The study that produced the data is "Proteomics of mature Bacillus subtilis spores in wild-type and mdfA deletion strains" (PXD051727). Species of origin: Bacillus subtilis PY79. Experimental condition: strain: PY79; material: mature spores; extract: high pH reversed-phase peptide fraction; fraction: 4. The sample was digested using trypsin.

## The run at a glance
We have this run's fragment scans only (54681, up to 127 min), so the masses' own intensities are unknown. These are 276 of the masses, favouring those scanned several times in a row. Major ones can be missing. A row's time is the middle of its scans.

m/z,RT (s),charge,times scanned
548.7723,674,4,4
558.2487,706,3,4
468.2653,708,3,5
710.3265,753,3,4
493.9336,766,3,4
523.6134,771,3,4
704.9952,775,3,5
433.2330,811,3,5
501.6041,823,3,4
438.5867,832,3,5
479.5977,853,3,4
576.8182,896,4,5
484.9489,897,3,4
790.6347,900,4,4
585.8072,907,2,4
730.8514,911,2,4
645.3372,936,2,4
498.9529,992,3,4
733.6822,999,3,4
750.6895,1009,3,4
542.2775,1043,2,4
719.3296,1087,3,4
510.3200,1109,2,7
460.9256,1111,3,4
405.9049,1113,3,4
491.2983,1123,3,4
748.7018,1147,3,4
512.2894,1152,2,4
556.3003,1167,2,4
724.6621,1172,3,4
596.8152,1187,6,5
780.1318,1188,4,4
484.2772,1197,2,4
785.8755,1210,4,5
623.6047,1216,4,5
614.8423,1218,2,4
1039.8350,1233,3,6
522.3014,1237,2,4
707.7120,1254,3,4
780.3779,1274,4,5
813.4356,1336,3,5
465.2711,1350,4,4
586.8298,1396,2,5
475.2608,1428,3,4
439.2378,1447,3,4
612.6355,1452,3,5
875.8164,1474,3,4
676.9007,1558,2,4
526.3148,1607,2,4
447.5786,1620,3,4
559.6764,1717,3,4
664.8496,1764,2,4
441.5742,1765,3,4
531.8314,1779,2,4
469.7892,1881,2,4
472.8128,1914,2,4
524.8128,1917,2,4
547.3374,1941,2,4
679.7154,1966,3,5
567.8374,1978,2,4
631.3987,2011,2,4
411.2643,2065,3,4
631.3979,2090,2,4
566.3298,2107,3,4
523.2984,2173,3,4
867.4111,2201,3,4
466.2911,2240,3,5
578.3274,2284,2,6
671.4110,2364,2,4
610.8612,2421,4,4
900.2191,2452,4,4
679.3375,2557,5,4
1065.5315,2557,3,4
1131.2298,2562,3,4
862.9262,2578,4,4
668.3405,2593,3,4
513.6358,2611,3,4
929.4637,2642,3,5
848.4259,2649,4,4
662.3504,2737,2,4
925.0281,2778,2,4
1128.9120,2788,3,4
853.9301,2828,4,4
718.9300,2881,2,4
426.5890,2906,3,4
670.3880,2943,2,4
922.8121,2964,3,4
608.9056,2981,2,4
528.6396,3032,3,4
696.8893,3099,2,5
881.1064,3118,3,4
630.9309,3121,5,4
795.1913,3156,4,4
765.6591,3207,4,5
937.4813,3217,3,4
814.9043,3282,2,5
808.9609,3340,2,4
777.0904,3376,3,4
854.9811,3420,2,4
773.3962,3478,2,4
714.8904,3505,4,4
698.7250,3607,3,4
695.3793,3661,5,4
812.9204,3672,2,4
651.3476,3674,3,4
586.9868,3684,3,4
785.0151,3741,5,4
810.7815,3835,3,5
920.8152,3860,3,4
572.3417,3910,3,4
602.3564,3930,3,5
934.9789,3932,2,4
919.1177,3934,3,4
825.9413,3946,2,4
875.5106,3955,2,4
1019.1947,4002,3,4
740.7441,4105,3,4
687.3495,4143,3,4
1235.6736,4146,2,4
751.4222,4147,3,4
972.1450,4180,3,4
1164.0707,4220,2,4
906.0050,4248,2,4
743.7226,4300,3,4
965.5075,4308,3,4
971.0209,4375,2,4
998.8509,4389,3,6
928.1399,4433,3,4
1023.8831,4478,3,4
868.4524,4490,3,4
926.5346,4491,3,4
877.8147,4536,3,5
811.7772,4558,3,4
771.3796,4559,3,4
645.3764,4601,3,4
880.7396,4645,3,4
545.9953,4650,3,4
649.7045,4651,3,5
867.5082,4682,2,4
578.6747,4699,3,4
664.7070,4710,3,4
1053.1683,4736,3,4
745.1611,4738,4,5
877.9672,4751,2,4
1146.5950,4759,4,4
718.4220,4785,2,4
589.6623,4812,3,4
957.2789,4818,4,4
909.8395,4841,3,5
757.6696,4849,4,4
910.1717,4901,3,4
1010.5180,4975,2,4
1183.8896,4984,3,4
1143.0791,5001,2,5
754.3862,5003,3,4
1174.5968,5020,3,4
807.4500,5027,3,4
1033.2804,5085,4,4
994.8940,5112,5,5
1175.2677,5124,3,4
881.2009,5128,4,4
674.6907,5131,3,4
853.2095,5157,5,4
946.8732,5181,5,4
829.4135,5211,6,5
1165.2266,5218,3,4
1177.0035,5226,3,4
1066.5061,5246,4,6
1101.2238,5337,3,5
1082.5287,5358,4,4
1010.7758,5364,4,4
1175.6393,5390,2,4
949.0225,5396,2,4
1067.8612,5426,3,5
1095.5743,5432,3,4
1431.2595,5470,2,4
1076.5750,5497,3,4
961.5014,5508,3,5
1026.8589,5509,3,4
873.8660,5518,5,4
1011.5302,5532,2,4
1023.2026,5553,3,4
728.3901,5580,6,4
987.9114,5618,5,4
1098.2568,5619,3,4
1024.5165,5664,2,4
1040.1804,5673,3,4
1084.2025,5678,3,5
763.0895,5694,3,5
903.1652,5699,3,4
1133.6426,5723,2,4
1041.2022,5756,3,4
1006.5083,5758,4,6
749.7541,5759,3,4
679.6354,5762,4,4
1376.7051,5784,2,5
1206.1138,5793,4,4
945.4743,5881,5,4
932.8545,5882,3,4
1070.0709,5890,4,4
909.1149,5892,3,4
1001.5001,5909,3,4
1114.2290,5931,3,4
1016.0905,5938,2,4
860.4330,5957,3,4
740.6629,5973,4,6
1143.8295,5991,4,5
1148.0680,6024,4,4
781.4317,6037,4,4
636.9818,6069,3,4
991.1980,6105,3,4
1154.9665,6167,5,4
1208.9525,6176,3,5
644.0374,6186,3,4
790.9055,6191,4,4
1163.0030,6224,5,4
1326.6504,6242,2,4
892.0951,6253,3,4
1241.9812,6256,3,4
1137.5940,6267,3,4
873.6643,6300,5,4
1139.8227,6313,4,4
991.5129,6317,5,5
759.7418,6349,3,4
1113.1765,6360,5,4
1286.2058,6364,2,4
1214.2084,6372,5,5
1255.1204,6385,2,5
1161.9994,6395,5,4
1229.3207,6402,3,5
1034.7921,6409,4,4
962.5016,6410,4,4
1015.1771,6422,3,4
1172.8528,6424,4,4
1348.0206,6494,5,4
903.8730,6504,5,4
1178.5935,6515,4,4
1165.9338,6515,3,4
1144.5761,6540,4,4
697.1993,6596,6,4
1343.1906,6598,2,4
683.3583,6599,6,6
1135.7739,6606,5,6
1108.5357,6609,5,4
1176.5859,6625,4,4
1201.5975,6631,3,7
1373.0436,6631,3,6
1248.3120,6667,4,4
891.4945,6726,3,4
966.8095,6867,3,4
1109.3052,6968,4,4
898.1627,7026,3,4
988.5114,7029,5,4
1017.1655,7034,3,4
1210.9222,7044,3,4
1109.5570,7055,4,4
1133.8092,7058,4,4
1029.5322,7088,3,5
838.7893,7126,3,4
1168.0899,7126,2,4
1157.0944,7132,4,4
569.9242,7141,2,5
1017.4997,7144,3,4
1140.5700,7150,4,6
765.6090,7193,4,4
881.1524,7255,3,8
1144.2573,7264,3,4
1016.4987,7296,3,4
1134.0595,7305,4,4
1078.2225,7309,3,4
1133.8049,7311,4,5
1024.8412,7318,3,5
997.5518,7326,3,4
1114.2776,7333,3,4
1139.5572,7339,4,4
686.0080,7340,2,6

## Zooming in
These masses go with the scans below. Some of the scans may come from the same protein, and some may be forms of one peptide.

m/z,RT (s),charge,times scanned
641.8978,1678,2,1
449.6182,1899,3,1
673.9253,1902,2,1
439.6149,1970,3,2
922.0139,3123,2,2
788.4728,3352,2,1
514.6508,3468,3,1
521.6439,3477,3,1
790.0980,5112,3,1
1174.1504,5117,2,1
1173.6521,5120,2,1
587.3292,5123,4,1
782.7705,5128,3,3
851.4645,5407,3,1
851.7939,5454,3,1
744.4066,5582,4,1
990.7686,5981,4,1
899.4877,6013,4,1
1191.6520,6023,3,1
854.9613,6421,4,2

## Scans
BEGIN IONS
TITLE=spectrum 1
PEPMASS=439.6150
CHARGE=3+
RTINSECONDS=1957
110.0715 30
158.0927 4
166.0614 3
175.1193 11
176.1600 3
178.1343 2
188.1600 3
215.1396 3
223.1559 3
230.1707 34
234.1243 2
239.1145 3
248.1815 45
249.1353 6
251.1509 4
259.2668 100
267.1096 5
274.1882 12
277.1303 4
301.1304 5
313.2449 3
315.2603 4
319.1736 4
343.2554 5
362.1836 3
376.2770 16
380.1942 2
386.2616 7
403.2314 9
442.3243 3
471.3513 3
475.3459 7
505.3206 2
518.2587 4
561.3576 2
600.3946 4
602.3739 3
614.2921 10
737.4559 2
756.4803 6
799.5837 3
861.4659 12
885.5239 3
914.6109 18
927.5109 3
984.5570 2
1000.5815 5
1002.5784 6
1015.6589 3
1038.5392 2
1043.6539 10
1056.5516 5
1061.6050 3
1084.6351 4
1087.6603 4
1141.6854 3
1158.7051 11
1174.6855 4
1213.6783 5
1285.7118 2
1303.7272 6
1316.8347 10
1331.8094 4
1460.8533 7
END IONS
Rank 1: [+229.1629]-LVK[+229.1629]N[+0.9840]EVR, 99%
From: Polyribonucleotide nucleotidyltransferase (pnp, P50849)
Fragment assignments: 175.1193 -> y1; 274.1882 -> y2; 403.2314 -> y3; 518.2587 -> y4; 343.2554 -> b1; 442.3243 -> b2; 799.5837 -> b3; 914.6109 -> b4; 1043.6539 -> b5; 158.0927 -> y1-NH3; 315.2603 -> a1; 1015.6589 -> a5; 1316.8347 -> parent; 230.1707 -> whole tag

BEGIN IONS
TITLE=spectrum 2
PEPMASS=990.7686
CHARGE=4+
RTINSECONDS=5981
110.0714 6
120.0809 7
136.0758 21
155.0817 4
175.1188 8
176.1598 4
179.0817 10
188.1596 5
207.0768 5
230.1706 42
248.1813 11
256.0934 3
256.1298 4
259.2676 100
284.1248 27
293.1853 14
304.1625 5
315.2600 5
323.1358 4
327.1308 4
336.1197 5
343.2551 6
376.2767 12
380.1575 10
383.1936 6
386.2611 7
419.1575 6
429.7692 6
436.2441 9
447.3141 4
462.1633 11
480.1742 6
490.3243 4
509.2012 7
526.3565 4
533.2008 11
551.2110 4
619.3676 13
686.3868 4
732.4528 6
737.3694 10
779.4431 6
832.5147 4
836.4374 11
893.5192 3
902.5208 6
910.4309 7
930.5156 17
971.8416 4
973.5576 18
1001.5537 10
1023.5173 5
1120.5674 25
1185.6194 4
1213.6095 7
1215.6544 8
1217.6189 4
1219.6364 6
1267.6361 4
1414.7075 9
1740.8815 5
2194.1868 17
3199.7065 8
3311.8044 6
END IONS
Rank 1: [+229.1629]-YGDTAVLSTATASK[+42.0106]EPK[+229.1629]PLDFFPLTVNYEER, 30% / none of these, 70%
From: Polyribonucleotide nucleotidyltransferase (pnp, P50849), if the peptide is right
Fragment assignments: 175.1188 -> y1; 304.1625 -> y2; 910.4309 -> y7; 1023.5173 -> y8; 1120.5674 -> y9; 1267.6361 -> y10; 1414.7075 -> y11; 2194.1868 -> y16; 737.3694 -> b5; 836.4374 -> b6; 1219.6364 -> b29³⁺; 120.0809 -> imm F; 136.0758 -> imm Y; 230.1706 -> whole tag

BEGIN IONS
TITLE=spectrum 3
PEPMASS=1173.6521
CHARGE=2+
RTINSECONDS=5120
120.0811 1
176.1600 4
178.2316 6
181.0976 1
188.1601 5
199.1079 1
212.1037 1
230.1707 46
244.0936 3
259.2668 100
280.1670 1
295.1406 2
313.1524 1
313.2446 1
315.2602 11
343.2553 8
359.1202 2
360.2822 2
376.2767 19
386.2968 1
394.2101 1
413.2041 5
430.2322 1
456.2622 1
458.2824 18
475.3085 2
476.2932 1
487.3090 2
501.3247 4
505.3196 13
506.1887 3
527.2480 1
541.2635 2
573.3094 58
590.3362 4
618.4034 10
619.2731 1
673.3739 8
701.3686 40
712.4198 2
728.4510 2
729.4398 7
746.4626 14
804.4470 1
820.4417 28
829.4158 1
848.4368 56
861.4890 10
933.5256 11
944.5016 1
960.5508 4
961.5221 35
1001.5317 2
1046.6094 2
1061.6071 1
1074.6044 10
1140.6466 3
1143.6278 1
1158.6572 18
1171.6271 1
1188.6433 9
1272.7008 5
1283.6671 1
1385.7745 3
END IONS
Rank 1: [+229.1629]-IDDQFIINPTVDQLEK[+229.1629], 99%
From: Polyribonucleotide nucleotidyltransferase (pnp, P50849)
Fragment assignments: 376.2767 -> y1; 505.3196 -> y2; 618.4034 -> y3; 746.4626 -> y4; 861.4890 -> y5; 960.5508 -> y6; 1061.6071 -> y7; 1158.6572 -> y8; 1272.7008 -> y9; 1385.7745 -> y10; 343.2553 -> b1; 458.2824 -> b2; 573.3094 -> b3; 701.3686 -> b4; 848.4368 -> b5; 961.5221 -> b6; 1074.6044 -> b7; 1188.6433 -> b8; 487.3090 -> y2-H2O; 728.4510 -> y4-H2O; 729.4398 -> y4-NH3; 1140.6466 -> y8-H2O; 944.5016 -> b6-NH3; 1171.6271 -> b8-NH3; 315.2602 -> a1; 673.3739 -> a4; 820.4417 -> a5; 933.5256 -> a6; 1046.6094 -> a7; 181.0976 -> internal-PT-H2O; 199.1079 -> internal-PT; 212.1037 -> internal-NP; 244.0936 -> internal-DQ; 295.1406 -> internal-NPT-H2O; 313.1524 -> internal-NPT; 359.1202 -> internal-DDQ; 413.2041 -> internal-PTVD; 506.1887 -> internal-DDQF; 541.2635 -> internal-PTVDQ; 120.0811 -> imm F; 230.1707 -> whole tag

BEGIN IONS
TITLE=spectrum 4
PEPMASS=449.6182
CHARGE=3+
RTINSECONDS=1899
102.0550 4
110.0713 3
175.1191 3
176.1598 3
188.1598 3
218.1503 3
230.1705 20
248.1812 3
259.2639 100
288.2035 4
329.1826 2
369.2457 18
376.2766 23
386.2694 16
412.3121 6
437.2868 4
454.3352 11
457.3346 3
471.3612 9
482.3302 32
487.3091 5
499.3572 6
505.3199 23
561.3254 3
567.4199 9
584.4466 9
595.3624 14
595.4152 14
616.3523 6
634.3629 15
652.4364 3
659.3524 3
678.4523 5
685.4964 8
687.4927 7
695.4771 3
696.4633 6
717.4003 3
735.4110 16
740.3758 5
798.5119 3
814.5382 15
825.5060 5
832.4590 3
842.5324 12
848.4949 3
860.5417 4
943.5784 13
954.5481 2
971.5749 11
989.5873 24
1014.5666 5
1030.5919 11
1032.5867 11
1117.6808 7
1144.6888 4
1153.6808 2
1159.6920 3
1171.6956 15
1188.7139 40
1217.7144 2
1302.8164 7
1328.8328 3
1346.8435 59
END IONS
Rank 1: [+229.1629]-RLITEEK[+229.1629], 99%
From: Polyribonucleotide nucleotidyltransferase (pnp, P50849)
Fragment assignments: 376.2766 -> y1; 505.3199 -> y2; 634.3629 -> y3; 735.4110 -> y4; 848.4949 -> y5; 386.2694 -> b1; 499.3572 -> b2; 842.5324 -> b5; 971.5749 -> b6; 487.3091 -> y2-H2O; 616.3523 -> y3-H2O; 717.4003 -> y4-H2O; 482.3302 -> b2-NH3; 595.4152 -> b3-NH3; 695.4771 -> b4-H2O; 696.4633 -> b4-NH3; 825.5060 -> b5-NH3; 954.5481 -> b6-NH3; 471.3612 -> a2; 584.4466 -> a3; 814.5382 -> a5; 943.5784 -> a6; 1346.8435 -> parent; 102.0550 -> imm E; 230.1705 -> whole tag

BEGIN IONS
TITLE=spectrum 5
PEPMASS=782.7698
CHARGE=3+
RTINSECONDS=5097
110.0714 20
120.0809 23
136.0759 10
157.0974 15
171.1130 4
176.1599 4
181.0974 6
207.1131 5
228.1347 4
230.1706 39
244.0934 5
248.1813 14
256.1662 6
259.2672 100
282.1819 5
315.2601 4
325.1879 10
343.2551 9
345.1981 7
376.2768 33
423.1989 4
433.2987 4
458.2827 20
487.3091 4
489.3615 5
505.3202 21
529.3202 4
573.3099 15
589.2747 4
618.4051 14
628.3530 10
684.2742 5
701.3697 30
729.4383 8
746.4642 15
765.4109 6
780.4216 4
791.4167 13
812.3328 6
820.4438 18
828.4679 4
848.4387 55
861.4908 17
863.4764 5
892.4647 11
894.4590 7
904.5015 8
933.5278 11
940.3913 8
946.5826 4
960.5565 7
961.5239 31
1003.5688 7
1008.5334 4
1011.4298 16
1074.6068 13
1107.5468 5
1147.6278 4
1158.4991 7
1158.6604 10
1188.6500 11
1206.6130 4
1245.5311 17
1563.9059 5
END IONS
The same neutral mass as scan 3, at another charge and at about the same time. Recurring here: that scan's b8, y1, y2, y3, y4, y5, y6 and y8.
Rank 1: [+229.1629]-IDDQFIINPTVDQLEK[+229.1629], 99%
From: Polyribonucleotide nucleotidyltransferase (pnp, P50849)
Fragment assignments: 376.2768 -> y1; 505.3202 -> y2; 618.4051 -> y3; 746.4642 -> y4; 861.4908 -> y5; 960.5565 -> y6; 1158.6604 -> y8; 343.2551 -> b1; 458.2827 -> b2; 573.3099 -> b3; 701.3697 -> b4; 848.4387 -> b5; 961.5239 -> b6; 1074.6068 -> b7; 1188.6500 -> b8; 487.3091 -> y2-H2O; 729.4383 -> y4-NH3; 315.2601 -> a1; 820.4438 -> a5; 933.5278 -> a6; 228.1347 -> internal-IN; 244.0934 -> internal-DQ; 325.1879 -> internal-INP; 120.0809 -> imm F; 230.1706 -> whole tag

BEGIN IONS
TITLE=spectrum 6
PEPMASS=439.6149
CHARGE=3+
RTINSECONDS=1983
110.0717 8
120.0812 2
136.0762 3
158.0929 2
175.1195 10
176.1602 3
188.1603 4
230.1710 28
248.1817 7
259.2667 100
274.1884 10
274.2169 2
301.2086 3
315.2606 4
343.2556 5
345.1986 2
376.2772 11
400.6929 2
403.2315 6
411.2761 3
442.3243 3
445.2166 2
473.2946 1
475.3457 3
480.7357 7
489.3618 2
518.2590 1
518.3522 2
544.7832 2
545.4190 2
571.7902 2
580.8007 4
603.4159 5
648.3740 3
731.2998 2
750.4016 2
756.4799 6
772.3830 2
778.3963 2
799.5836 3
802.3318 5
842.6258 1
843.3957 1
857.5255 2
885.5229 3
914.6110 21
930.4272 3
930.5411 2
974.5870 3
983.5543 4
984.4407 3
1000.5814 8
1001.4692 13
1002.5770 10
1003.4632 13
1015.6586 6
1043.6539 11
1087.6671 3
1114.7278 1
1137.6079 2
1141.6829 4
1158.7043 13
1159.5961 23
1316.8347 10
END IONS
The same precursor as scan 1 and at about the same time. The peaks in common include scan 1's b2, b3, b4, b5, y1, y2, y3 and y4.
Rank 1: [+229.1629]-LVK[+229.1629]N[+0.9840]EVR, 99%
From: Polyribonucleotide nucleotidyltransferase (pnp, P50849)
Fragment assignments: 175.1195 -> y1; 274.1884 -> y2; 403.2315 -> y3; 518.2590 -> y4; 974.5870 -> y6; 343.2556 -> b1; 442.3243 -> b2; 799.5836 -> b3; 914.6110 -> b4; 1043.6539 -> b5; 158.0929 -> y1-NH3; 315.2606 -> a1; 1015.6586 -> a5; 1316.8347 -> parent; 230.1710 -> whole tag

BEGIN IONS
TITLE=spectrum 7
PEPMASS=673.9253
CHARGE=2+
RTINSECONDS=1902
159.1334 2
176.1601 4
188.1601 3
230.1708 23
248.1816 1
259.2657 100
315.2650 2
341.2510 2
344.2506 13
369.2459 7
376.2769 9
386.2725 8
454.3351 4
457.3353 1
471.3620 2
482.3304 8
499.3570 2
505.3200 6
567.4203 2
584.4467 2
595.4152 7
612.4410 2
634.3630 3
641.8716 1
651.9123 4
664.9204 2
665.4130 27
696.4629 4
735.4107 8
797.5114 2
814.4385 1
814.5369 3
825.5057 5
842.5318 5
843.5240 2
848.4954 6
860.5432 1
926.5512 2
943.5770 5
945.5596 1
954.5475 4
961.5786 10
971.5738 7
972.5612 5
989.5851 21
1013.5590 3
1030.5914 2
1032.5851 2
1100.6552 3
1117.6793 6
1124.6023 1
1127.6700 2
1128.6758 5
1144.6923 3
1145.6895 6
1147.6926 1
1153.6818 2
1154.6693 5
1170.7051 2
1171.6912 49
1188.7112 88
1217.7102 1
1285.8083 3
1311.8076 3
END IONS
Same neutral mass as scan 4, in a different charge state and at about the same time. Recurring here: that scan's b2, b5, b6, y1, y2, y3, y4 and y5.
Rank 1: [+229.1629]-RLITEEK[+229.1629], 99%
From: Polyribonucleotide nucleotidyltransferase (pnp, P50849)
Fragment assignments: 376.2769 -> y1; 505.3200 -> y2; 634.3630 -> y3; 735.4107 -> y4; 848.4954 -> y5; 961.5786 -> y6; 386.2725 -> b1; 499.3570 -> b2; 612.4410 -> b3; 842.5318 -> b5; 971.5738 -> b6; 943.5770 -> y6-H2O; 482.3304 -> b2-NH3; 595.4152 -> b3-NH3; 696.4629 -> b4-NH3; 825.5057 -> b5-NH3; 954.5475 -> b6-NH3; 471.3620 -> a2; 584.4467 -> a3; 814.5369 -> a5; 664.9204 -> parent-H2O²⁺; 665.4130 -> parent-NH3²⁺; 230.1708 -> whole tag

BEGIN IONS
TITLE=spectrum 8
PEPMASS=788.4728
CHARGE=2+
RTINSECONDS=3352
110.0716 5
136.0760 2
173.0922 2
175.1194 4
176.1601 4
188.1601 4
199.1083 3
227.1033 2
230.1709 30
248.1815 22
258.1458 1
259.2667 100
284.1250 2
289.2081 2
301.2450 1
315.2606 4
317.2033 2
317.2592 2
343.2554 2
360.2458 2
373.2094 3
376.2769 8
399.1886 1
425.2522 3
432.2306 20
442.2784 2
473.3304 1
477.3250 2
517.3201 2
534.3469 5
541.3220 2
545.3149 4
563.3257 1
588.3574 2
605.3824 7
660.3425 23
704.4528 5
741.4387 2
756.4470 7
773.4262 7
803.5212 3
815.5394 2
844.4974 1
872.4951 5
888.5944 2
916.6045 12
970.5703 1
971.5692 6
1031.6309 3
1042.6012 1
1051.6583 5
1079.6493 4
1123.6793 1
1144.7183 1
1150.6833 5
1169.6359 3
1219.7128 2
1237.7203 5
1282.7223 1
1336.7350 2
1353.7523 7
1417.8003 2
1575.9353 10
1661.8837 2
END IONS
Rank 1: [+229.1629]-SDIN[+0.9840]LVVAGTK[+229.1629], 99%
From: Polyribonucleotide nucleotidyltransferase (pnp, P50849)
Fragment assignments: 376.2769 -> y1; 477.3250 -> y2; 534.3469 -> y3; 605.3824 -> y4; 704.4528 -> y5; 803.5212 -> y6; 916.6045 -> y7; 1031.6309 -> y8; 1144.7183 -> y9; 317.2033 -> b1; 432.2306 -> b2; 545.3149 -> b3; 660.3425 -> b4; 773.4262 -> b5; 872.4951 -> b6; 971.5692 -> b7; 1042.6012 -> b8; 588.3574 -> y4-NH3; 289.2081 -> a1; 517.3201 -> a3; 844.4974 -> a6; 1575.9353 -> parent; 230.1709 -> whole tag

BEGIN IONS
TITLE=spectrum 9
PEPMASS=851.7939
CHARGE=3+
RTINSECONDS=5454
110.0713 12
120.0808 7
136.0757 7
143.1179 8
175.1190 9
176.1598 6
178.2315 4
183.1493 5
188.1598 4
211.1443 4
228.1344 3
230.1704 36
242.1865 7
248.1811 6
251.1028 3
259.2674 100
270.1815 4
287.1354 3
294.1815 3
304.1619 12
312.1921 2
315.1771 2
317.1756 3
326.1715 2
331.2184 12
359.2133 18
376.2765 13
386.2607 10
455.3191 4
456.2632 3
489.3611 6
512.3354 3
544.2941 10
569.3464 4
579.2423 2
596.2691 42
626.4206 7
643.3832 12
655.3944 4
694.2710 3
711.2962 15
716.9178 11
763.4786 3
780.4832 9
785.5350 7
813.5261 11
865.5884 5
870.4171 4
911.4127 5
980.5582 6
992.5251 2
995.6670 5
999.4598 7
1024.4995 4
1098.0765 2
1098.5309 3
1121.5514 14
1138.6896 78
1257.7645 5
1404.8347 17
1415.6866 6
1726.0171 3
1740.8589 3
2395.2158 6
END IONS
Rank 1: [+229.1629]-EPK[+229.1629]PLDFFPLTVN[+0.9840]YEER, 99%
From: Polyribonucleotide nucleotidyltransferase (pnp, P50849)
Fragment assignments: 175.1190 -> y1; 304.1619 -> y2; 596.2691 -> y4; 711.2962 -> y5; 911.4127 -> y7; 1024.4995 -> y8; 1121.5514 -> y9; 1415.6866 -> y11; 1740.8589 -> y14; 1098.0765 -> y16²⁺; 359.2133 -> b1; 456.2632 -> b2; 813.5261 -> b3; 512.3354 -> b5²⁺; 1138.6896 -> b6; 643.3832 -> b7²⁺; 716.9178 -> b8²⁺; 287.1354 -> y2-NH3; 579.2423 -> y4-NH3; 694.2710 -> y5-NH3; 1726.0171 -> b11-H2O; 331.2184 -> a1; 785.5350 -> a3; 183.1493 -> internal-PL-CO; 211.1443 -> internal-PL; 294.1815 -> internal-PLT-H2O; 312.1921 -> internal-PLT; 326.1715 -> internal-PLD; 455.3191 -> internal-PK[+229.1629]; 780.4832 -> internal-PK[+229.1629]PLD; 120.0808 -> imm F; 136.0757 -> imm Y; 230.1704 -> whole tag

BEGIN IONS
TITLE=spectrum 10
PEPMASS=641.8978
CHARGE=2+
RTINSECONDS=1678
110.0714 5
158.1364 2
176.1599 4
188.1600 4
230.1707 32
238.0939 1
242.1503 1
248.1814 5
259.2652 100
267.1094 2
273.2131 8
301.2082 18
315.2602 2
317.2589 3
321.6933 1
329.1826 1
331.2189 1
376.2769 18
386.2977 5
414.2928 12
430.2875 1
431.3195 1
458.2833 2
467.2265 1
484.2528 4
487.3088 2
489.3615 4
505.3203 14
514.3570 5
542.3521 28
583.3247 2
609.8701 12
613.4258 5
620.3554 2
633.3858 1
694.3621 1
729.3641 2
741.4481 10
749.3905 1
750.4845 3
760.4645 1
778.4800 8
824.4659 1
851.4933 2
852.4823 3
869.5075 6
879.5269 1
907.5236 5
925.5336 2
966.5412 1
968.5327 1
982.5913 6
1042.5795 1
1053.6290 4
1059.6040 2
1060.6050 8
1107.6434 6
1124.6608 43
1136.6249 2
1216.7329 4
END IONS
Rank 1: [+229.1629]-AIQVHEK[+229.1629], 98%
From: Polyribonucleotide nucleotidyltransferase (pnp, P50849)
Fragment assignments: 376.2769 -> y1; 505.3203 -> y2; 741.4481 -> y4; 869.5075 -> y5; 982.5913 -> y6; 301.2082 -> b1; 414.2928 -> b2; 542.3521 -> b3; 778.4800 -> b5; 907.5236 -> b6; 487.3088 -> y2-H2O; 851.4933 -> y5-H2O; 852.4823 -> y5-NH3; 760.4645 -> b5-H2O; 273.2131 -> a1; 386.2977 -> a2; 514.3570 -> a3; 750.4845 -> a5; 879.5269 -> a6; 633.3858 -> parent-NH3²⁺; 110.0714 -> imm H; 230.1707 -> whole tag

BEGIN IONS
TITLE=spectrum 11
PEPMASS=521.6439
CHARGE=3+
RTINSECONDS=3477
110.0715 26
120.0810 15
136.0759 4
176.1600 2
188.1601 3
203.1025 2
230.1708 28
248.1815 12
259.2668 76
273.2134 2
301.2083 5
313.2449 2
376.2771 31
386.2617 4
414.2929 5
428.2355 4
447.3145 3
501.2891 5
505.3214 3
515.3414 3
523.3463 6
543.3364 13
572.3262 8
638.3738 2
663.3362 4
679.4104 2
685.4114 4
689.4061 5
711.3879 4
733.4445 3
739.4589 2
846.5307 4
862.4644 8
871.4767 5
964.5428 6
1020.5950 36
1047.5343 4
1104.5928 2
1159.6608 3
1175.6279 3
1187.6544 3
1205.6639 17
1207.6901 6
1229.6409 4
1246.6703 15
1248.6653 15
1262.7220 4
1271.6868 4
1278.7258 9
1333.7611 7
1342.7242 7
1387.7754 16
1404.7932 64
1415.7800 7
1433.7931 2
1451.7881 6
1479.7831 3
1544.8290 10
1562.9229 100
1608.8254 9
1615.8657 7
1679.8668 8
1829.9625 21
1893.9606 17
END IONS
Rank 1: [+229.1629]-ALEPVIPSEK[+229.1629] plus a sodium ion in place of a proton (+21.982 Da), site not determined, 40% / none of these, 60%
From: Polyribonucleotide nucleotidyltransferase (pnp, P50849), if the peptide is right
Fragment assignments: 376.2771 -> y1; 711.3879 -> y4; 1020.5950 -> y7; 1262.7220 -> y9; 301.2083 -> b1; 414.2929 -> b2; 543.3364 -> b3; 739.4589 -> b5; 1187.6544 -> b9; 273.2134 -> a1; 515.3414 -> a3; 1159.6608 -> a9; 1562.9229 -> parent; 230.1708 -> whole tag

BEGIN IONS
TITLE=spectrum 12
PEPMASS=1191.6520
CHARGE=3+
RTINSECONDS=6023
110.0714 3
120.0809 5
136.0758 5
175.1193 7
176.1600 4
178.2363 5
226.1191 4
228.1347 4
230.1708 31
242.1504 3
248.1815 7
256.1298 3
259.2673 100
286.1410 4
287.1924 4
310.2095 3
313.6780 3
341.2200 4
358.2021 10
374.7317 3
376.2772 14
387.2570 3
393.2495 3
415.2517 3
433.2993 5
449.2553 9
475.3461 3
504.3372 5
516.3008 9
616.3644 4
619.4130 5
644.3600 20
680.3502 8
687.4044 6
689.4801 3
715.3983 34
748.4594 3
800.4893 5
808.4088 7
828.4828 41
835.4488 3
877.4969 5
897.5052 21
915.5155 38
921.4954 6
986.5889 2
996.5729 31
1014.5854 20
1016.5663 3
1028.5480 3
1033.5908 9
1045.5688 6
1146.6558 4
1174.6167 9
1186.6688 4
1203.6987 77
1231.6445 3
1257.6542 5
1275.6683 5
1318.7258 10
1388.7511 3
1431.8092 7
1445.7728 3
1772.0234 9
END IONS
Rank 1: [+229.1629]-GQTQALSVC[+57.0215]TLGALGDVQILDGLGVEESK[+229.1629]R, 99%
From: Polyribonucleotide nucleotidyltransferase (pnp, P50849)
Fragment assignments: 175.1193 -> y1; 619.4130 -> y3; 310.2095 -> y3²⁺; 748.4594 -> y4; 374.7317 -> y4²⁺; 877.4969 -> y5; 1033.5908 -> y7; 1203.6987 -> y9; 1318.7258 -> y10; 1431.8092 -> y11; 1772.0234 -> y14; 287.1924 -> b1; 415.2517 -> b2; 516.3008 -> b3; 644.3600 -> b4; 715.3983 -> b5; 828.4828 -> b6; 915.5155 -> b7; 1014.5854 -> b8; 1174.6167 -> b9; 1275.6683 -> b10; 1388.7511 -> b11; 1445.7728 -> b12; 1016.5663 -> y7-NH3; 1186.6688 -> y9-NH3; 897.5052 -> b7-H2O; 996.5729 -> b8-H2O; 1257.6542 -> b10-H2O; 387.2570 -> a2; 616.3644 -> a4; 687.4044 -> a5; 800.4893 -> a6; 986.5889 -> a8; 228.1347 -> internal-VQ; 242.1504 -> internal-QI; 286.1410 -> internal-LGD; 341.2200 -> internal-VQI; 230.1708 -> whole tag

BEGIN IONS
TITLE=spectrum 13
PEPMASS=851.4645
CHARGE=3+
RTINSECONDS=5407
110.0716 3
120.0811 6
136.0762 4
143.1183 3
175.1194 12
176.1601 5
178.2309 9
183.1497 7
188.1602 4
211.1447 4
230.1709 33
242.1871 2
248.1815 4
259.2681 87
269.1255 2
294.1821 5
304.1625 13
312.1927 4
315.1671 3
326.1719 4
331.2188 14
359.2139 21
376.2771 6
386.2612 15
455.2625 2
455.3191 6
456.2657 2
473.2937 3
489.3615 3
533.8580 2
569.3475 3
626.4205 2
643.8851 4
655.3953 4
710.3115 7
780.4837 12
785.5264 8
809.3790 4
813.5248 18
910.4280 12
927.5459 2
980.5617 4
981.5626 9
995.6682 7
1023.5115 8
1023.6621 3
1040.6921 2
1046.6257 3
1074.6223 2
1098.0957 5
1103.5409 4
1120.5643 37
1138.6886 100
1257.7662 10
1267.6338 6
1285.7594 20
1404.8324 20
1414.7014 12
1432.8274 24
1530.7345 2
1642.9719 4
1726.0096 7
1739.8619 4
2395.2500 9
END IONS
Compared with scan 9, the neutral mass is about 0.99 Da lighter. Recurring here: that scan's b1, b2, b3, b6, y1 and y2. Shifted by that mass: that scan's y5 to 710.3115, y7 to 910.4280, y8 to 1023.5115, y9 to 1120.5643, y11 to 1414.7014.
Rank 1: [+229.1629]-EPK[+229.1629]PLDFFPLTVNYEER, 99%
From: Polyribonucleotide nucleotidyltransferase (pnp, P50849)
Fragment assignments: 175.1194 -> y1; 304.1625 -> y2; 710.3115 -> y5; 809.3790 -> y6; 910.4280 -> y7; 1023.5115 -> y8; 1120.5643 -> y9; 1267.6338 -> y10; 1414.7014 -> y11; 1739.8619 -> y14; 359.2139 -> b1; 456.2657 -> b2; 813.5248 -> b3; 1023.6621 -> b5; 1138.6886 -> b6; 1285.7594 -> b7; 1432.8274 -> b8; 1642.9719 -> b10; 1103.5409 -> y9-NH3; 1726.0096 -> b11-H2O; 331.2188 -> a1; 785.5264 -> a3; 995.6682 -> a5; 1257.7662 -> a7; 1404.8324 -> a8; 183.1497 -> internal-PL-CO; 211.1447 -> internal-PL; 294.1821 -> internal-PLT-H2O; 312.1927 -> internal-PLT; 315.1671 -> internal-TVN; 326.1719 -> internal-PLD; 455.3191 -> internal-PK[+229.1629]; 780.4837 -> internal-PK[+229.1629]PLD; 927.5459 -> internal-PK[+229.1629]PLDF; 120.0811 -> imm F; 136.0762 -> imm Y; 230.1709 -> whole tag

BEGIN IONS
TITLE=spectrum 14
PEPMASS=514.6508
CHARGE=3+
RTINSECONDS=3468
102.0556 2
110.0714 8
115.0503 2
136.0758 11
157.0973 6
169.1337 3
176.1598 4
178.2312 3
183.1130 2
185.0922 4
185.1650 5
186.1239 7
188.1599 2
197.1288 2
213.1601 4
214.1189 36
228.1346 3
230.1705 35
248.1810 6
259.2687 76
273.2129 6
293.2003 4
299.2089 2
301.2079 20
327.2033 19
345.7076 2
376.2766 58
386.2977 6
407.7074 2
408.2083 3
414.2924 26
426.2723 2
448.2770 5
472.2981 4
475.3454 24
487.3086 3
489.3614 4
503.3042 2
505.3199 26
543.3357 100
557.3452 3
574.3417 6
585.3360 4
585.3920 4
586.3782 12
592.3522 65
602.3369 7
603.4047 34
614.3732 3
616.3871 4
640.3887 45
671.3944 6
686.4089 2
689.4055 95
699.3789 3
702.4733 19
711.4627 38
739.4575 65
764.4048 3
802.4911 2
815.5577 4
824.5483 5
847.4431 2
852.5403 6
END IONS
Rank 1: [+229.1629]-ALEPVIPSEK[+229.1629] picked at isotope +1, 99%
From: Polyribonucleotide nucleotidyltransferase (pnp, P50849)
Fragment assignments: 376.2766 -> y1; 505.3199 -> y2; 592.3522 -> y3; 689.4055 -> y4; 802.4911 -> y5; 301.2079 -> b1; 414.2924 -> b2; 543.3357 -> b3; 640.3887 -> b4; 739.4575 -> b5; 852.5403 -> b6; 487.3086 -> y2-H2O; 574.3417 -> y3-H2O; 671.3944 -> y4-H2O; 273.2129 -> a1; 386.2977 -> a2; 711.4627 -> a5; 824.5483 -> a6; 157.0973 -> internal-PS-CO; 169.1337 -> internal-PV-CO; 185.0922 -> internal-PS; 185.1650 -> internal-VI-CO; 197.1288 -> internal-PV; 213.1601 -> internal-VI; 102.0556 -> imm E; 230.1705 -> whole tag

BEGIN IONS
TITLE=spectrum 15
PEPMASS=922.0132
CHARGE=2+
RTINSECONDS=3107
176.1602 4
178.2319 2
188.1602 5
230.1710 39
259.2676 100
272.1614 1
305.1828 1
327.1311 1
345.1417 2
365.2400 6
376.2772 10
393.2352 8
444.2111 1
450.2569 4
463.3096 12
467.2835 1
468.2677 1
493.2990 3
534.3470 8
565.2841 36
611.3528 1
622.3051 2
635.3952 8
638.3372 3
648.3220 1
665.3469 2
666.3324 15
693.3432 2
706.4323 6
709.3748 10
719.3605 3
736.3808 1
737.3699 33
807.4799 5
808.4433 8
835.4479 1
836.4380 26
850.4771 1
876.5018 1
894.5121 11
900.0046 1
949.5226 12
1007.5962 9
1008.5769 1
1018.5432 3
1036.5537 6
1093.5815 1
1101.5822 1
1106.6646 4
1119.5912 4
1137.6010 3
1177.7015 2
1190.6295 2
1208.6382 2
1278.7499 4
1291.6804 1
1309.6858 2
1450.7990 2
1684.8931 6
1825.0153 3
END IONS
Rank 1: [+229.1629]-YGDTAVLSTATASK[+229.1629], 99%
From: Polyribonucleotide nucleotidyltransferase (pnp, P50849)
Fragment assignments: 376.2772 -> y1; 463.3096 -> y2; 534.3470 -> y3; 635.3952 -> y4; 706.4323 -> y5; 807.4799 -> y6; 894.5121 -> y7; 1007.5962 -> y8; 1106.6646 -> y9; 1177.7015 -> y10; 1278.7499 -> y11; 1450.7990 -> y13; 393.2352 -> b1; 450.2569 -> b2; 565.2841 -> b3; 666.3324 -> b4; 737.3699 -> b5; 836.4380 -> b6; 949.5226 -> b7; 1036.5537 -> b8; 1137.6010 -> b9; 1208.6382 -> b10; 1309.6858 -> b11; 876.5018 -> y7-H2O; 648.3220 -> b4-H2O; 719.3605 -> b5-H2O; 1018.5432 -> b8-H2O; 1119.5912 -> b9-H2O; 1190.6295 -> b10-H2O; 1291.6804 -> b11-H2O; 365.2400 -> a1; 638.3372 -> a4; 709.3748 -> a5; 808.4433 -> a6; 272.1614 -> internal-TAV; 345.1417 -> internal-GDTA; 230.1710 -> whole tag

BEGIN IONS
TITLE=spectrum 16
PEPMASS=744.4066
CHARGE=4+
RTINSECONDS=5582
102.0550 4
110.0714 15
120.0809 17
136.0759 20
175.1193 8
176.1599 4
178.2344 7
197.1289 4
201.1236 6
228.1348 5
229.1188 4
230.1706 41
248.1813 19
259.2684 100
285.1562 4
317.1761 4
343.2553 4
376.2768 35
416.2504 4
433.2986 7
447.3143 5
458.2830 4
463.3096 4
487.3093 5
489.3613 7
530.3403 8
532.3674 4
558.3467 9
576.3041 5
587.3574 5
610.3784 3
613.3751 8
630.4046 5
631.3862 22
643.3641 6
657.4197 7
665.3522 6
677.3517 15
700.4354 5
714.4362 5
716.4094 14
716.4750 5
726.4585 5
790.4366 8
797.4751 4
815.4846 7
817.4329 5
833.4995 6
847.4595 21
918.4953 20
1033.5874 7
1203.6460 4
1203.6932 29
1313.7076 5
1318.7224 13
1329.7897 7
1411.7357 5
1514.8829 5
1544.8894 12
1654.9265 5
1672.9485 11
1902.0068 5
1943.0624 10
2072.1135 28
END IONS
Relative to scan 12, the neutral mass is about 598.34 Da lighter. Shared peaks include that scan's y1, y7, y9 and y10.
Rank 1: [+229.1629]-SVC[+57.0215]TLGALGDVQILDGLGVEESK[+229.1629]R, 90%
From: Polyribonucleotide nucleotidyltransferase (pnp, P50849)
Fragment assignments: 175.1193 -> y1; 1033.5874 -> y7; 1203.6932 -> y9; 1318.7224 -> y10; 716.4094 -> y11²⁺; 1544.8894 -> y12; 1672.9485 -> y13; 576.3041 -> b3; 677.3517 -> b4; 790.4366 -> b5; 847.4595 -> b6; 918.4953 -> b7; 1654.9265 -> y13-H2O; 228.1348 -> internal-GLG; 102.0550 -> imm E; 230.1706 -> whole tag

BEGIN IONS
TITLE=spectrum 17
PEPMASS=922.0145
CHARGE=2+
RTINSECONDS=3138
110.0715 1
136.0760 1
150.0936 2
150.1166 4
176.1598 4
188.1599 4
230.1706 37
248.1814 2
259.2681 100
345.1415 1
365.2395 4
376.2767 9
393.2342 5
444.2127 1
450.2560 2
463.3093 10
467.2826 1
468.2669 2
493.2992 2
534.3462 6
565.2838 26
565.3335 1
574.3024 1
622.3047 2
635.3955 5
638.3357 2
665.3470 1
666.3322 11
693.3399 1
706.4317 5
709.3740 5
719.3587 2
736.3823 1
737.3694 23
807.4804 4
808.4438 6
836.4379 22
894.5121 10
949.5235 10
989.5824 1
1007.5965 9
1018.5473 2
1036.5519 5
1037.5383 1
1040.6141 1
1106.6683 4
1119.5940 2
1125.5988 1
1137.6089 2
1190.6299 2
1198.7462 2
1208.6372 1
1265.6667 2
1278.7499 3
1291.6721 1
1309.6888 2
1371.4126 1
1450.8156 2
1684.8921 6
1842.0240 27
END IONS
The same precursor as scan 15. Recurring here: scan 15's y3, y4, y5, y6, y7, y8, y9 and y11.
Rank 1: [+229.1629]-YGDTAVLSTATASK[+229.1629], 99%
From: Polyribonucleotide nucleotidyltransferase (pnp, P50849)
Fragment assignments: 376.2767 -> y1; 463.3093 -> y2; 534.3462 -> y3; 635.3955 -> y4; 706.4317 -> y5; 807.4804 -> y6; 894.5121 -> y7; 1007.5965 -> y8; 1106.6683 -> y9; 1278.7499 -> y11; 393.2342 -> b1; 450.2560 -> b2; 565.2838 -> b3; 666.3322 -> b4; 737.3694 -> b5; 836.4379 -> b6; 949.5235 -> b7; 1036.5519 -> b8; 1137.6089 -> b9; 1208.6372 -> b10; 1309.6888 -> b11; 989.5824 -> y8-H2O; 719.3587 -> b5-H2O; 1018.5473 -> b8-H2O; 1119.5940 -> b9-H2O; 1190.6299 -> b10-H2O; 1291.6721 -> b11-H2O; 365.2395 -> a1; 638.3357 -> a4; 709.3740 -> a5; 808.4438 -> a6; 345.1415 -> internal-GDTA; 136.0760 -> imm Y; 230.1706 -> whole tag

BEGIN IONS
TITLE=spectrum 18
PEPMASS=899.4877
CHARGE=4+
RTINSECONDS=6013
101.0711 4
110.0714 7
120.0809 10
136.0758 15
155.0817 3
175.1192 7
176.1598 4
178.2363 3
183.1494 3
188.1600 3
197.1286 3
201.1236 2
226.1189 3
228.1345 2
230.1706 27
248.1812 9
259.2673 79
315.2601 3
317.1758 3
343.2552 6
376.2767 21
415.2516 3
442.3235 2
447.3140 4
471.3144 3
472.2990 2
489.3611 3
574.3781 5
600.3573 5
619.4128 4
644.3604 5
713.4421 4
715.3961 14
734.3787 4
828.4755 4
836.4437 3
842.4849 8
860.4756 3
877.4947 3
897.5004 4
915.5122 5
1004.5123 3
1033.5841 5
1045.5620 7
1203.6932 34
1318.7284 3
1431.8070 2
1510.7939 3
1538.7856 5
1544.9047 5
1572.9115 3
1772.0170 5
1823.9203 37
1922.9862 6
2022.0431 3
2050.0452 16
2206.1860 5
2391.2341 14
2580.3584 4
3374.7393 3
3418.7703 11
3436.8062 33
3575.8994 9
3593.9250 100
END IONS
Against scan 12, the neutral mass is about 21.99 Da heavier. Shared peaks include scan 12's y1, y3, y5, y7, y9, y10, y11 and y14.
Rank 1: [+229.1629]-GQTQALSVC[+57.0215]TLGALGDVQILDGLGVEESK[+229.1629]R with a sodium ion in place of a proton (+21.982 Da) (unlocalised), 90%
From: Polyribonucleotide nucleotidyltransferase (pnp, P50849)
Fragment assignments: 175.1192 -> y1; 619.4128 -> y3; 877.4947 -> y5; 1033.5841 -> y7; 1203.6932 -> y9; 1318.7284 -> y10; 1431.8070 -> y11; 1544.9047 -> y12; 1772.0170 -> y14; 415.2516 -> b2; 644.3604 -> b4; 715.3961 -> b5; 828.4755 -> b6; 915.5122 -> b7; 1823.9203 -> b16; 1922.9862 -> b17; 860.4756 -> y5-NH3; 897.5004 -> b7-H2O; 228.1345 -> internal-GLG; 101.0711 -> imm Q; 230.1706 -> whole tag

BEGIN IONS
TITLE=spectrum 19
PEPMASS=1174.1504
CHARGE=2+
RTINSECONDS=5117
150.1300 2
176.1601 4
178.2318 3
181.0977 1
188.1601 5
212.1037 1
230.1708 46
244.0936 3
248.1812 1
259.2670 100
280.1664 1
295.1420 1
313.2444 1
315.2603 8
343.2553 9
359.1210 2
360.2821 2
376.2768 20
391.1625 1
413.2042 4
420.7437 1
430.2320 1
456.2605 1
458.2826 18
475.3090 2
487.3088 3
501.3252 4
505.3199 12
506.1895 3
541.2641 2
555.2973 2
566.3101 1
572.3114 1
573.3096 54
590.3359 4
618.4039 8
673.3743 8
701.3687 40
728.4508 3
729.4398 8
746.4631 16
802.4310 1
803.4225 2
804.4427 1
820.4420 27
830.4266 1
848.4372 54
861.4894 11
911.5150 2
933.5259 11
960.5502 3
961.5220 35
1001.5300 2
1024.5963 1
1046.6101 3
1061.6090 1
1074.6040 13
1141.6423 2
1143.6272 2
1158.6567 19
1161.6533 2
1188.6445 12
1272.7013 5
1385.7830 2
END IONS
Rank 1: [+229.1629]-IDDQFIINPTVDQLEK[+229.1629] picked at isotope +1, 99%
From: Polyribonucleotide nucleotidyltransferase (pnp, P50849)
Fragment assignments: 376.2768 -> y1; 505.3199 -> y2; 618.4039 -> y3; 746.4631 -> y4; 861.4894 -> y5; 960.5502 -> y6; 1061.6090 -> y7; 1158.6567 -> y8; 1272.7013 -> y9; 1385.7830 -> y10; 343.2553 -> b1; 458.2826 -> b2; 573.3096 -> b3; 701.3687 -> b4; 848.4372 -> b5; 961.5220 -> b6; 1074.6040 -> b7; 1188.6445 -> b8; 487.3088 -> y2-H2O; 728.4508 -> y4-H2O; 729.4398 -> y4-NH3; 1141.6423 -> y8-NH3; 555.2973 -> b3-H2O; 830.4266 -> b5-H2O; 315.2603 -> a1; 673.3743 -> a4; 820.4420 -> a5; 933.5259 -> a6; 1046.6101 -> a7; 212.1037 -> internal-NP; 244.0936 -> internal-DQ; 359.1210 -> internal-DDQ; 391.1625 -> internal-DQF; 413.2042 -> internal-PTVD; 506.1895 -> internal-DDQF; 541.2641 -> internal-PTVDQ; 230.1708 -> whole tag

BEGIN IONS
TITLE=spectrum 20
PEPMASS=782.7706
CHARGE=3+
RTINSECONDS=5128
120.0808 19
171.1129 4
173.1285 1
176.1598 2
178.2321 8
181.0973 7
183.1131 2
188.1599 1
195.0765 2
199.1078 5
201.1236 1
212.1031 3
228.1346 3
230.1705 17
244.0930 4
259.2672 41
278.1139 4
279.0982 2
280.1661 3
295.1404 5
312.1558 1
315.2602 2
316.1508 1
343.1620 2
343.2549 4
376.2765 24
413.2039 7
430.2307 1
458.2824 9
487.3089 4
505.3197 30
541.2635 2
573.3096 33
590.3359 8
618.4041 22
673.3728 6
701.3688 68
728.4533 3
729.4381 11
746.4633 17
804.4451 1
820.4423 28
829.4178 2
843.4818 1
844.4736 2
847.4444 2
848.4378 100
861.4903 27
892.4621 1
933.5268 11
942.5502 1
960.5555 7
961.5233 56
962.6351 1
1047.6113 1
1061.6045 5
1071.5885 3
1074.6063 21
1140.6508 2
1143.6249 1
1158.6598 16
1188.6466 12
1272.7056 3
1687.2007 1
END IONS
Same neutral mass as scan 3, at another charge and at about the same time. The peaks in common include scan 3's y2, y3, y4, y5, y6, y7, y8 and y9.
Rank 1: [+229.1629]-IDDQFIINPTVDQLEK[+229.1629], 99%
From: Polyribonucleotide nucleotidyltransferase (pnp, P50849)
Fragment assignments: 376.2765 -> y1; 505.3197 -> y2; 618.4041 -> y3; 746.4633 -> y4; 861.4903 -> y5; 960.5555 -> y6; 1061.6045 -> y7; 1158.6598 -> y8; 1272.7056 -> y9; 343.2549 -> b1; 458.2824 -> b2; 573.3096 -> b3; 701.3688 -> b4; 848.4378 -> b5; 961.5233 -> b6; 1074.6063 -> b7; 1188.6466 -> b8; 487.3089 -> y2-H2O; 728.4533 -> y4-H2O; 729.4381 -> y4-NH3; 843.4818 -> y5-H2O; 942.5502 -> y6-H2O; 1140.6508 -> y8-H2O; 315.2602 -> a1; 673.3728 -> a4; 820.4423 -> a5; 933.5268 -> a6; 171.1129 -> internal-PT-CO; 173.1285 -> internal-TV-CO; 181.0973 -> internal-PT-H2O; 183.1131 -> internal-TV-H2O; 199.1078 -> internal-PT; 201.1236 -> internal-TV; 212.1031 -> internal-NP; 228.1346 -> internal-IN; 244.0930 -> internal-DQ; 316.1508 -> internal-TVD; 343.1620 -> internal-VDQ; 413.2039 -> internal-PTVD; 541.2635 -> internal-PTVDQ; 120.0808 -> imm F; 230.1705 -> whole tag

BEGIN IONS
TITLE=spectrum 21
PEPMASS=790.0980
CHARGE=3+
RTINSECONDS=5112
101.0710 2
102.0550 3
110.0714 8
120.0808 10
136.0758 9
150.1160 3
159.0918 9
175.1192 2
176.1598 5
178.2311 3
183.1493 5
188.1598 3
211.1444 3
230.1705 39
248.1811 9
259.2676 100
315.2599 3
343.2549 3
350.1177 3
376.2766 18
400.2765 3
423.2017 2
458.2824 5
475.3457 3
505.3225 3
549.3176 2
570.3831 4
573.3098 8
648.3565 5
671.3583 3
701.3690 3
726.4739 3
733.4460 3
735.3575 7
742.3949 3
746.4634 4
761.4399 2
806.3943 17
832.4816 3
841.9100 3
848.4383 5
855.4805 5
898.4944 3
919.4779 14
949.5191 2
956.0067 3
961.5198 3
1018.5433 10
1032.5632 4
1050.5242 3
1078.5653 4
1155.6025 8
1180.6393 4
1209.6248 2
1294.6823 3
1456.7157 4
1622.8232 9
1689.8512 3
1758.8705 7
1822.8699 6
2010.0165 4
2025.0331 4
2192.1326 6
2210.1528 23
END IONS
Against scan 20, this peptide measures about 21.98 Da heavier. The peaks in common include scan 20's b2, b3, b4, b5, b6, y1, y2 and y4. Shifted by that mass: scan 20's y8 to 1180.6393, y9 to 1294.6823.
Rank 1: [+229.1629]-IDDQFIINPTVDQLEK[+229.1629] with a sodium ion in place of a proton (+21.982 Da); the site is not settled, 90%
From: Polyribonucleotide nucleotidyltransferase (pnp, P50849)
Fragment assignments: 376.2766 -> y1; 505.3225 -> y2; 746.4634 -> y4; 1180.6393 -> y8; 1294.6823 -> y9; 898.4944 -> y13²⁺; 956.0067 -> y14²⁺; 343.2549 -> b1; 458.2824 -> b2; 573.3098 -> b3; 701.3690 -> b4; 848.4383 -> b5; 961.5198 -> b6; 1622.8232 -> b12; 315.2599 -> a1; 101.0710 -> imm Q; 102.0550 -> imm E; 120.0808 -> imm F; 230.1705 -> whole tag

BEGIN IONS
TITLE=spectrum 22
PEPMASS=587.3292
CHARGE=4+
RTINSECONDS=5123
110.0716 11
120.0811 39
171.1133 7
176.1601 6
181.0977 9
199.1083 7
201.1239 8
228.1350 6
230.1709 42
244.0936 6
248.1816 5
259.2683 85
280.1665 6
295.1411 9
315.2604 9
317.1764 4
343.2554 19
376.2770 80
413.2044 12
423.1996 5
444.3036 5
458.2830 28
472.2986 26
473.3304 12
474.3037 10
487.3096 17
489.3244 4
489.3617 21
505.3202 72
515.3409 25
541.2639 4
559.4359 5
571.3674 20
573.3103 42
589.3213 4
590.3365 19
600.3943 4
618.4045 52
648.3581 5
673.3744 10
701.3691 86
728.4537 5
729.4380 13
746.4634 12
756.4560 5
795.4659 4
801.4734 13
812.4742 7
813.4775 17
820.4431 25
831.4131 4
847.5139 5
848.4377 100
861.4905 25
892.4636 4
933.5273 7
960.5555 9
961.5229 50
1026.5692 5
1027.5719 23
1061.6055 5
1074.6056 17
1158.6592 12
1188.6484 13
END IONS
The same neutral mass as scan 5, at another charge and at about the same time. Recurring here: scan 5's b8, y1, y2, y3, y4, y5, y6 and y8.
Rank 1: [+229.1629]-IDDQFIINPTVDQLEK[+229.1629], 99%
From: Polyribonucleotide nucleotidyltransferase (pnp, P50849)
Fragment assignments: 376.2770 -> y1; 505.3202 -> y2; 618.4045 -> y3; 746.4634 -> y4; 861.4905 -> y5; 960.5555 -> y6; 1061.6055 -> y7; 1158.6592 -> y8; 343.2554 -> b1; 458.2830 -> b2; 573.3103 -> b3; 701.3691 -> b4; 848.4377 -> b5; 961.5229 -> b6; 1074.6056 -> b7; 1188.6484 -> b8; 487.3096 -> y2-H2O; 600.3943 -> y3-H2O; 728.4537 -> y4-H2O; 729.4380 -> y4-NH3; 831.4131 -> b5-NH3; 315.2604 -> a1; 673.3744 -> a4; 820.4431 -> a5; 933.5273 -> a6; 171.1133 -> internal-PT-CO; 181.0977 -> internal-PT-H2O; 199.1083 -> internal-PT; 201.1239 -> internal-TV; 228.1350 -> internal-IN; 244.0936 -> internal-DQ; 413.2044 -> internal-PTVD; 541.2639 -> internal-PTVDQ; 120.0811 -> imm F; 230.1709 -> whole tag

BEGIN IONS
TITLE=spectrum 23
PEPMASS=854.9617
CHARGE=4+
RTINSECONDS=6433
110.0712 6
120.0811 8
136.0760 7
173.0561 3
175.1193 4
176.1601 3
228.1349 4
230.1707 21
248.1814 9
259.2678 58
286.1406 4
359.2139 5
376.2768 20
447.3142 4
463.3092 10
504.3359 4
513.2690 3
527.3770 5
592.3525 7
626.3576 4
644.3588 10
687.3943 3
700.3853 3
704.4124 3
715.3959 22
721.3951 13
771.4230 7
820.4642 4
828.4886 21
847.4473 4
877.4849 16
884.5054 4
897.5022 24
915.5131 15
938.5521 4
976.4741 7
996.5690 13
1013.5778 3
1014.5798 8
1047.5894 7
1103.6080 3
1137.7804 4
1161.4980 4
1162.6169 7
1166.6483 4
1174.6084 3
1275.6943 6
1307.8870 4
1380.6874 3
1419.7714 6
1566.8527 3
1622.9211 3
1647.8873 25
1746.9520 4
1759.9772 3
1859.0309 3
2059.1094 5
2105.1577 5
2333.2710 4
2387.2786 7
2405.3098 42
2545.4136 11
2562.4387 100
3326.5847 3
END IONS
Relative to scan 12, the neutral mass is about 156.12 Da lighter. The peaks in common include scan 12's b4, b5, b7, b8 and b9. Moved by the same mass: that scan's y4 to 592.3525 (y3 here), y5 to 721.3951 (y4 here), y7 to 877.4849 (y6 here), y9 to 1047.5894 (y8 here), y10 to 1162.6169 (y9 here).
Rank 1: [+229.1629]-GQTQALSVC[+57.0215]TLGALGDVQILDGLGVEESK[+229.1629], 99%
From: Polyribonucleotide nucleotidyltransferase (pnp, P50849)
Fragment assignments: 376.2768 -> y1; 463.3092 -> y2; 592.3525 -> y3; 721.3951 -> y4; 820.4642 -> y5; 877.4849 -> y6; 1047.5894 -> y8; 1162.6169 -> y9; 1275.6943 -> y10; 644.3588 -> b4; 715.3959 -> b5; 915.5131 -> b7; 1014.5798 -> b8; 1174.6084 -> b9; 897.5022 -> b7-H2O; 996.5690 -> b8-H2O; 228.1349 -> internal-GLG; 286.1406 -> internal-LGD; 230.1707 -> whole tag

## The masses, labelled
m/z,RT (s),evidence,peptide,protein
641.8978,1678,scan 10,[+229.1629]-AIQVHEK[+229.1629],pnp
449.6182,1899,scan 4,[+229.1629]-RLITEEK[+229.1629],pnp
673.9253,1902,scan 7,[+229.1629]-RLITEEK[+229.1629],pnp
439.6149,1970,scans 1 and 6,[+229.1629]-LVK[+229.1629]N[+0.9840]EVR,pnp
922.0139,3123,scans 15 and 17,[+229.1629]-YGDTAVLSTATASK[+229.1629],pnp
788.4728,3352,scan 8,[+229.1629]-SDIN[+0.9840]LVVAGTK[+229.1629],pnp
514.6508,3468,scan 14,[+229.1629]-ALEPVIPSEK[+229.1629] picked at isotope +1,pnp
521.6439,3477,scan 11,[+229.1629]-ALEPVIPSEK[+229.1629] with a sodium ion in place of a proton (+21.982 Da); the site is not settled (only a guess),"pnp, if the peptide is right"
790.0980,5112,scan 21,"[+229.1629]-IDDQFIINPTVDQLEK[+229.1629], carrying a sodium ion in place of a proton (+21.982 Da) at an undetermined site",pnp
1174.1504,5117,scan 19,[+229.1629]-IDDQFIINPTVDQLEK[+229.1629] picked at isotope +1,pnp
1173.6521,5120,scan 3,[+229.1629]-IDDQFIINPTVDQLEK[+229.1629],pnp
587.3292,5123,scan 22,[+229.1629]-IDDQFIINPTVDQLEK[+229.1629],pnp
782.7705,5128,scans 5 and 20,[+229.1629]-IDDQFIINPTVDQLEK[+229.1629],pnp
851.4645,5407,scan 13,[+229.1629]-EPK[+229.1629]PLDFFPLTVNYEER,pnp
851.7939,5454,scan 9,[+229.1629]-EPK[+229.1629]PLDFFPLTVN[+0.9840]YEER,pnp
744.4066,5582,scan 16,[+229.1629]-SVC[+57.0215]TLGALGDVQILDGLGVEESK[+229.1629]R,pnp
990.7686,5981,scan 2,[+229.1629]-YGDTAVLSTATASK[+42.0106]EPK[+229.1629]PLDFFPLTVNYEER (only a guess),"pnp, if the peptide is right"
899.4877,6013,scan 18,[+229.1629]-GQTQALSVC[+57.0215]TLGALGDVQILDGLGVEESK[+229.1629]R + a sodium ion in place of a proton (+21.982 Da) (site open),pnp
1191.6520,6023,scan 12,[+229.1629]-GQTQALSVC[+57.0215]TLGALGDVQILDGLGVEESK[+229.1629]R,pnp
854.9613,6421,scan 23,[+229.1629]-GQTQALSVC[+57.0215]TLGALGDVQILDGLGVEESK[+229.1629],pnp

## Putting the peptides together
- Scans 1, 3, 4, 5, 6, 7, 8, 9, 10, 12, 13, 14, 15, 16, 17, 18, 19, 20, 21, 22 and 23: 11 peptides of Polyribonucleotide nucleotidyltransferase (pnp, P50849). These scans cover residues 36-66, 157-183, 257-263, 301-314, 347-376 and 411-420 of its 705 residues. Scans 2 and 11 may belong here too.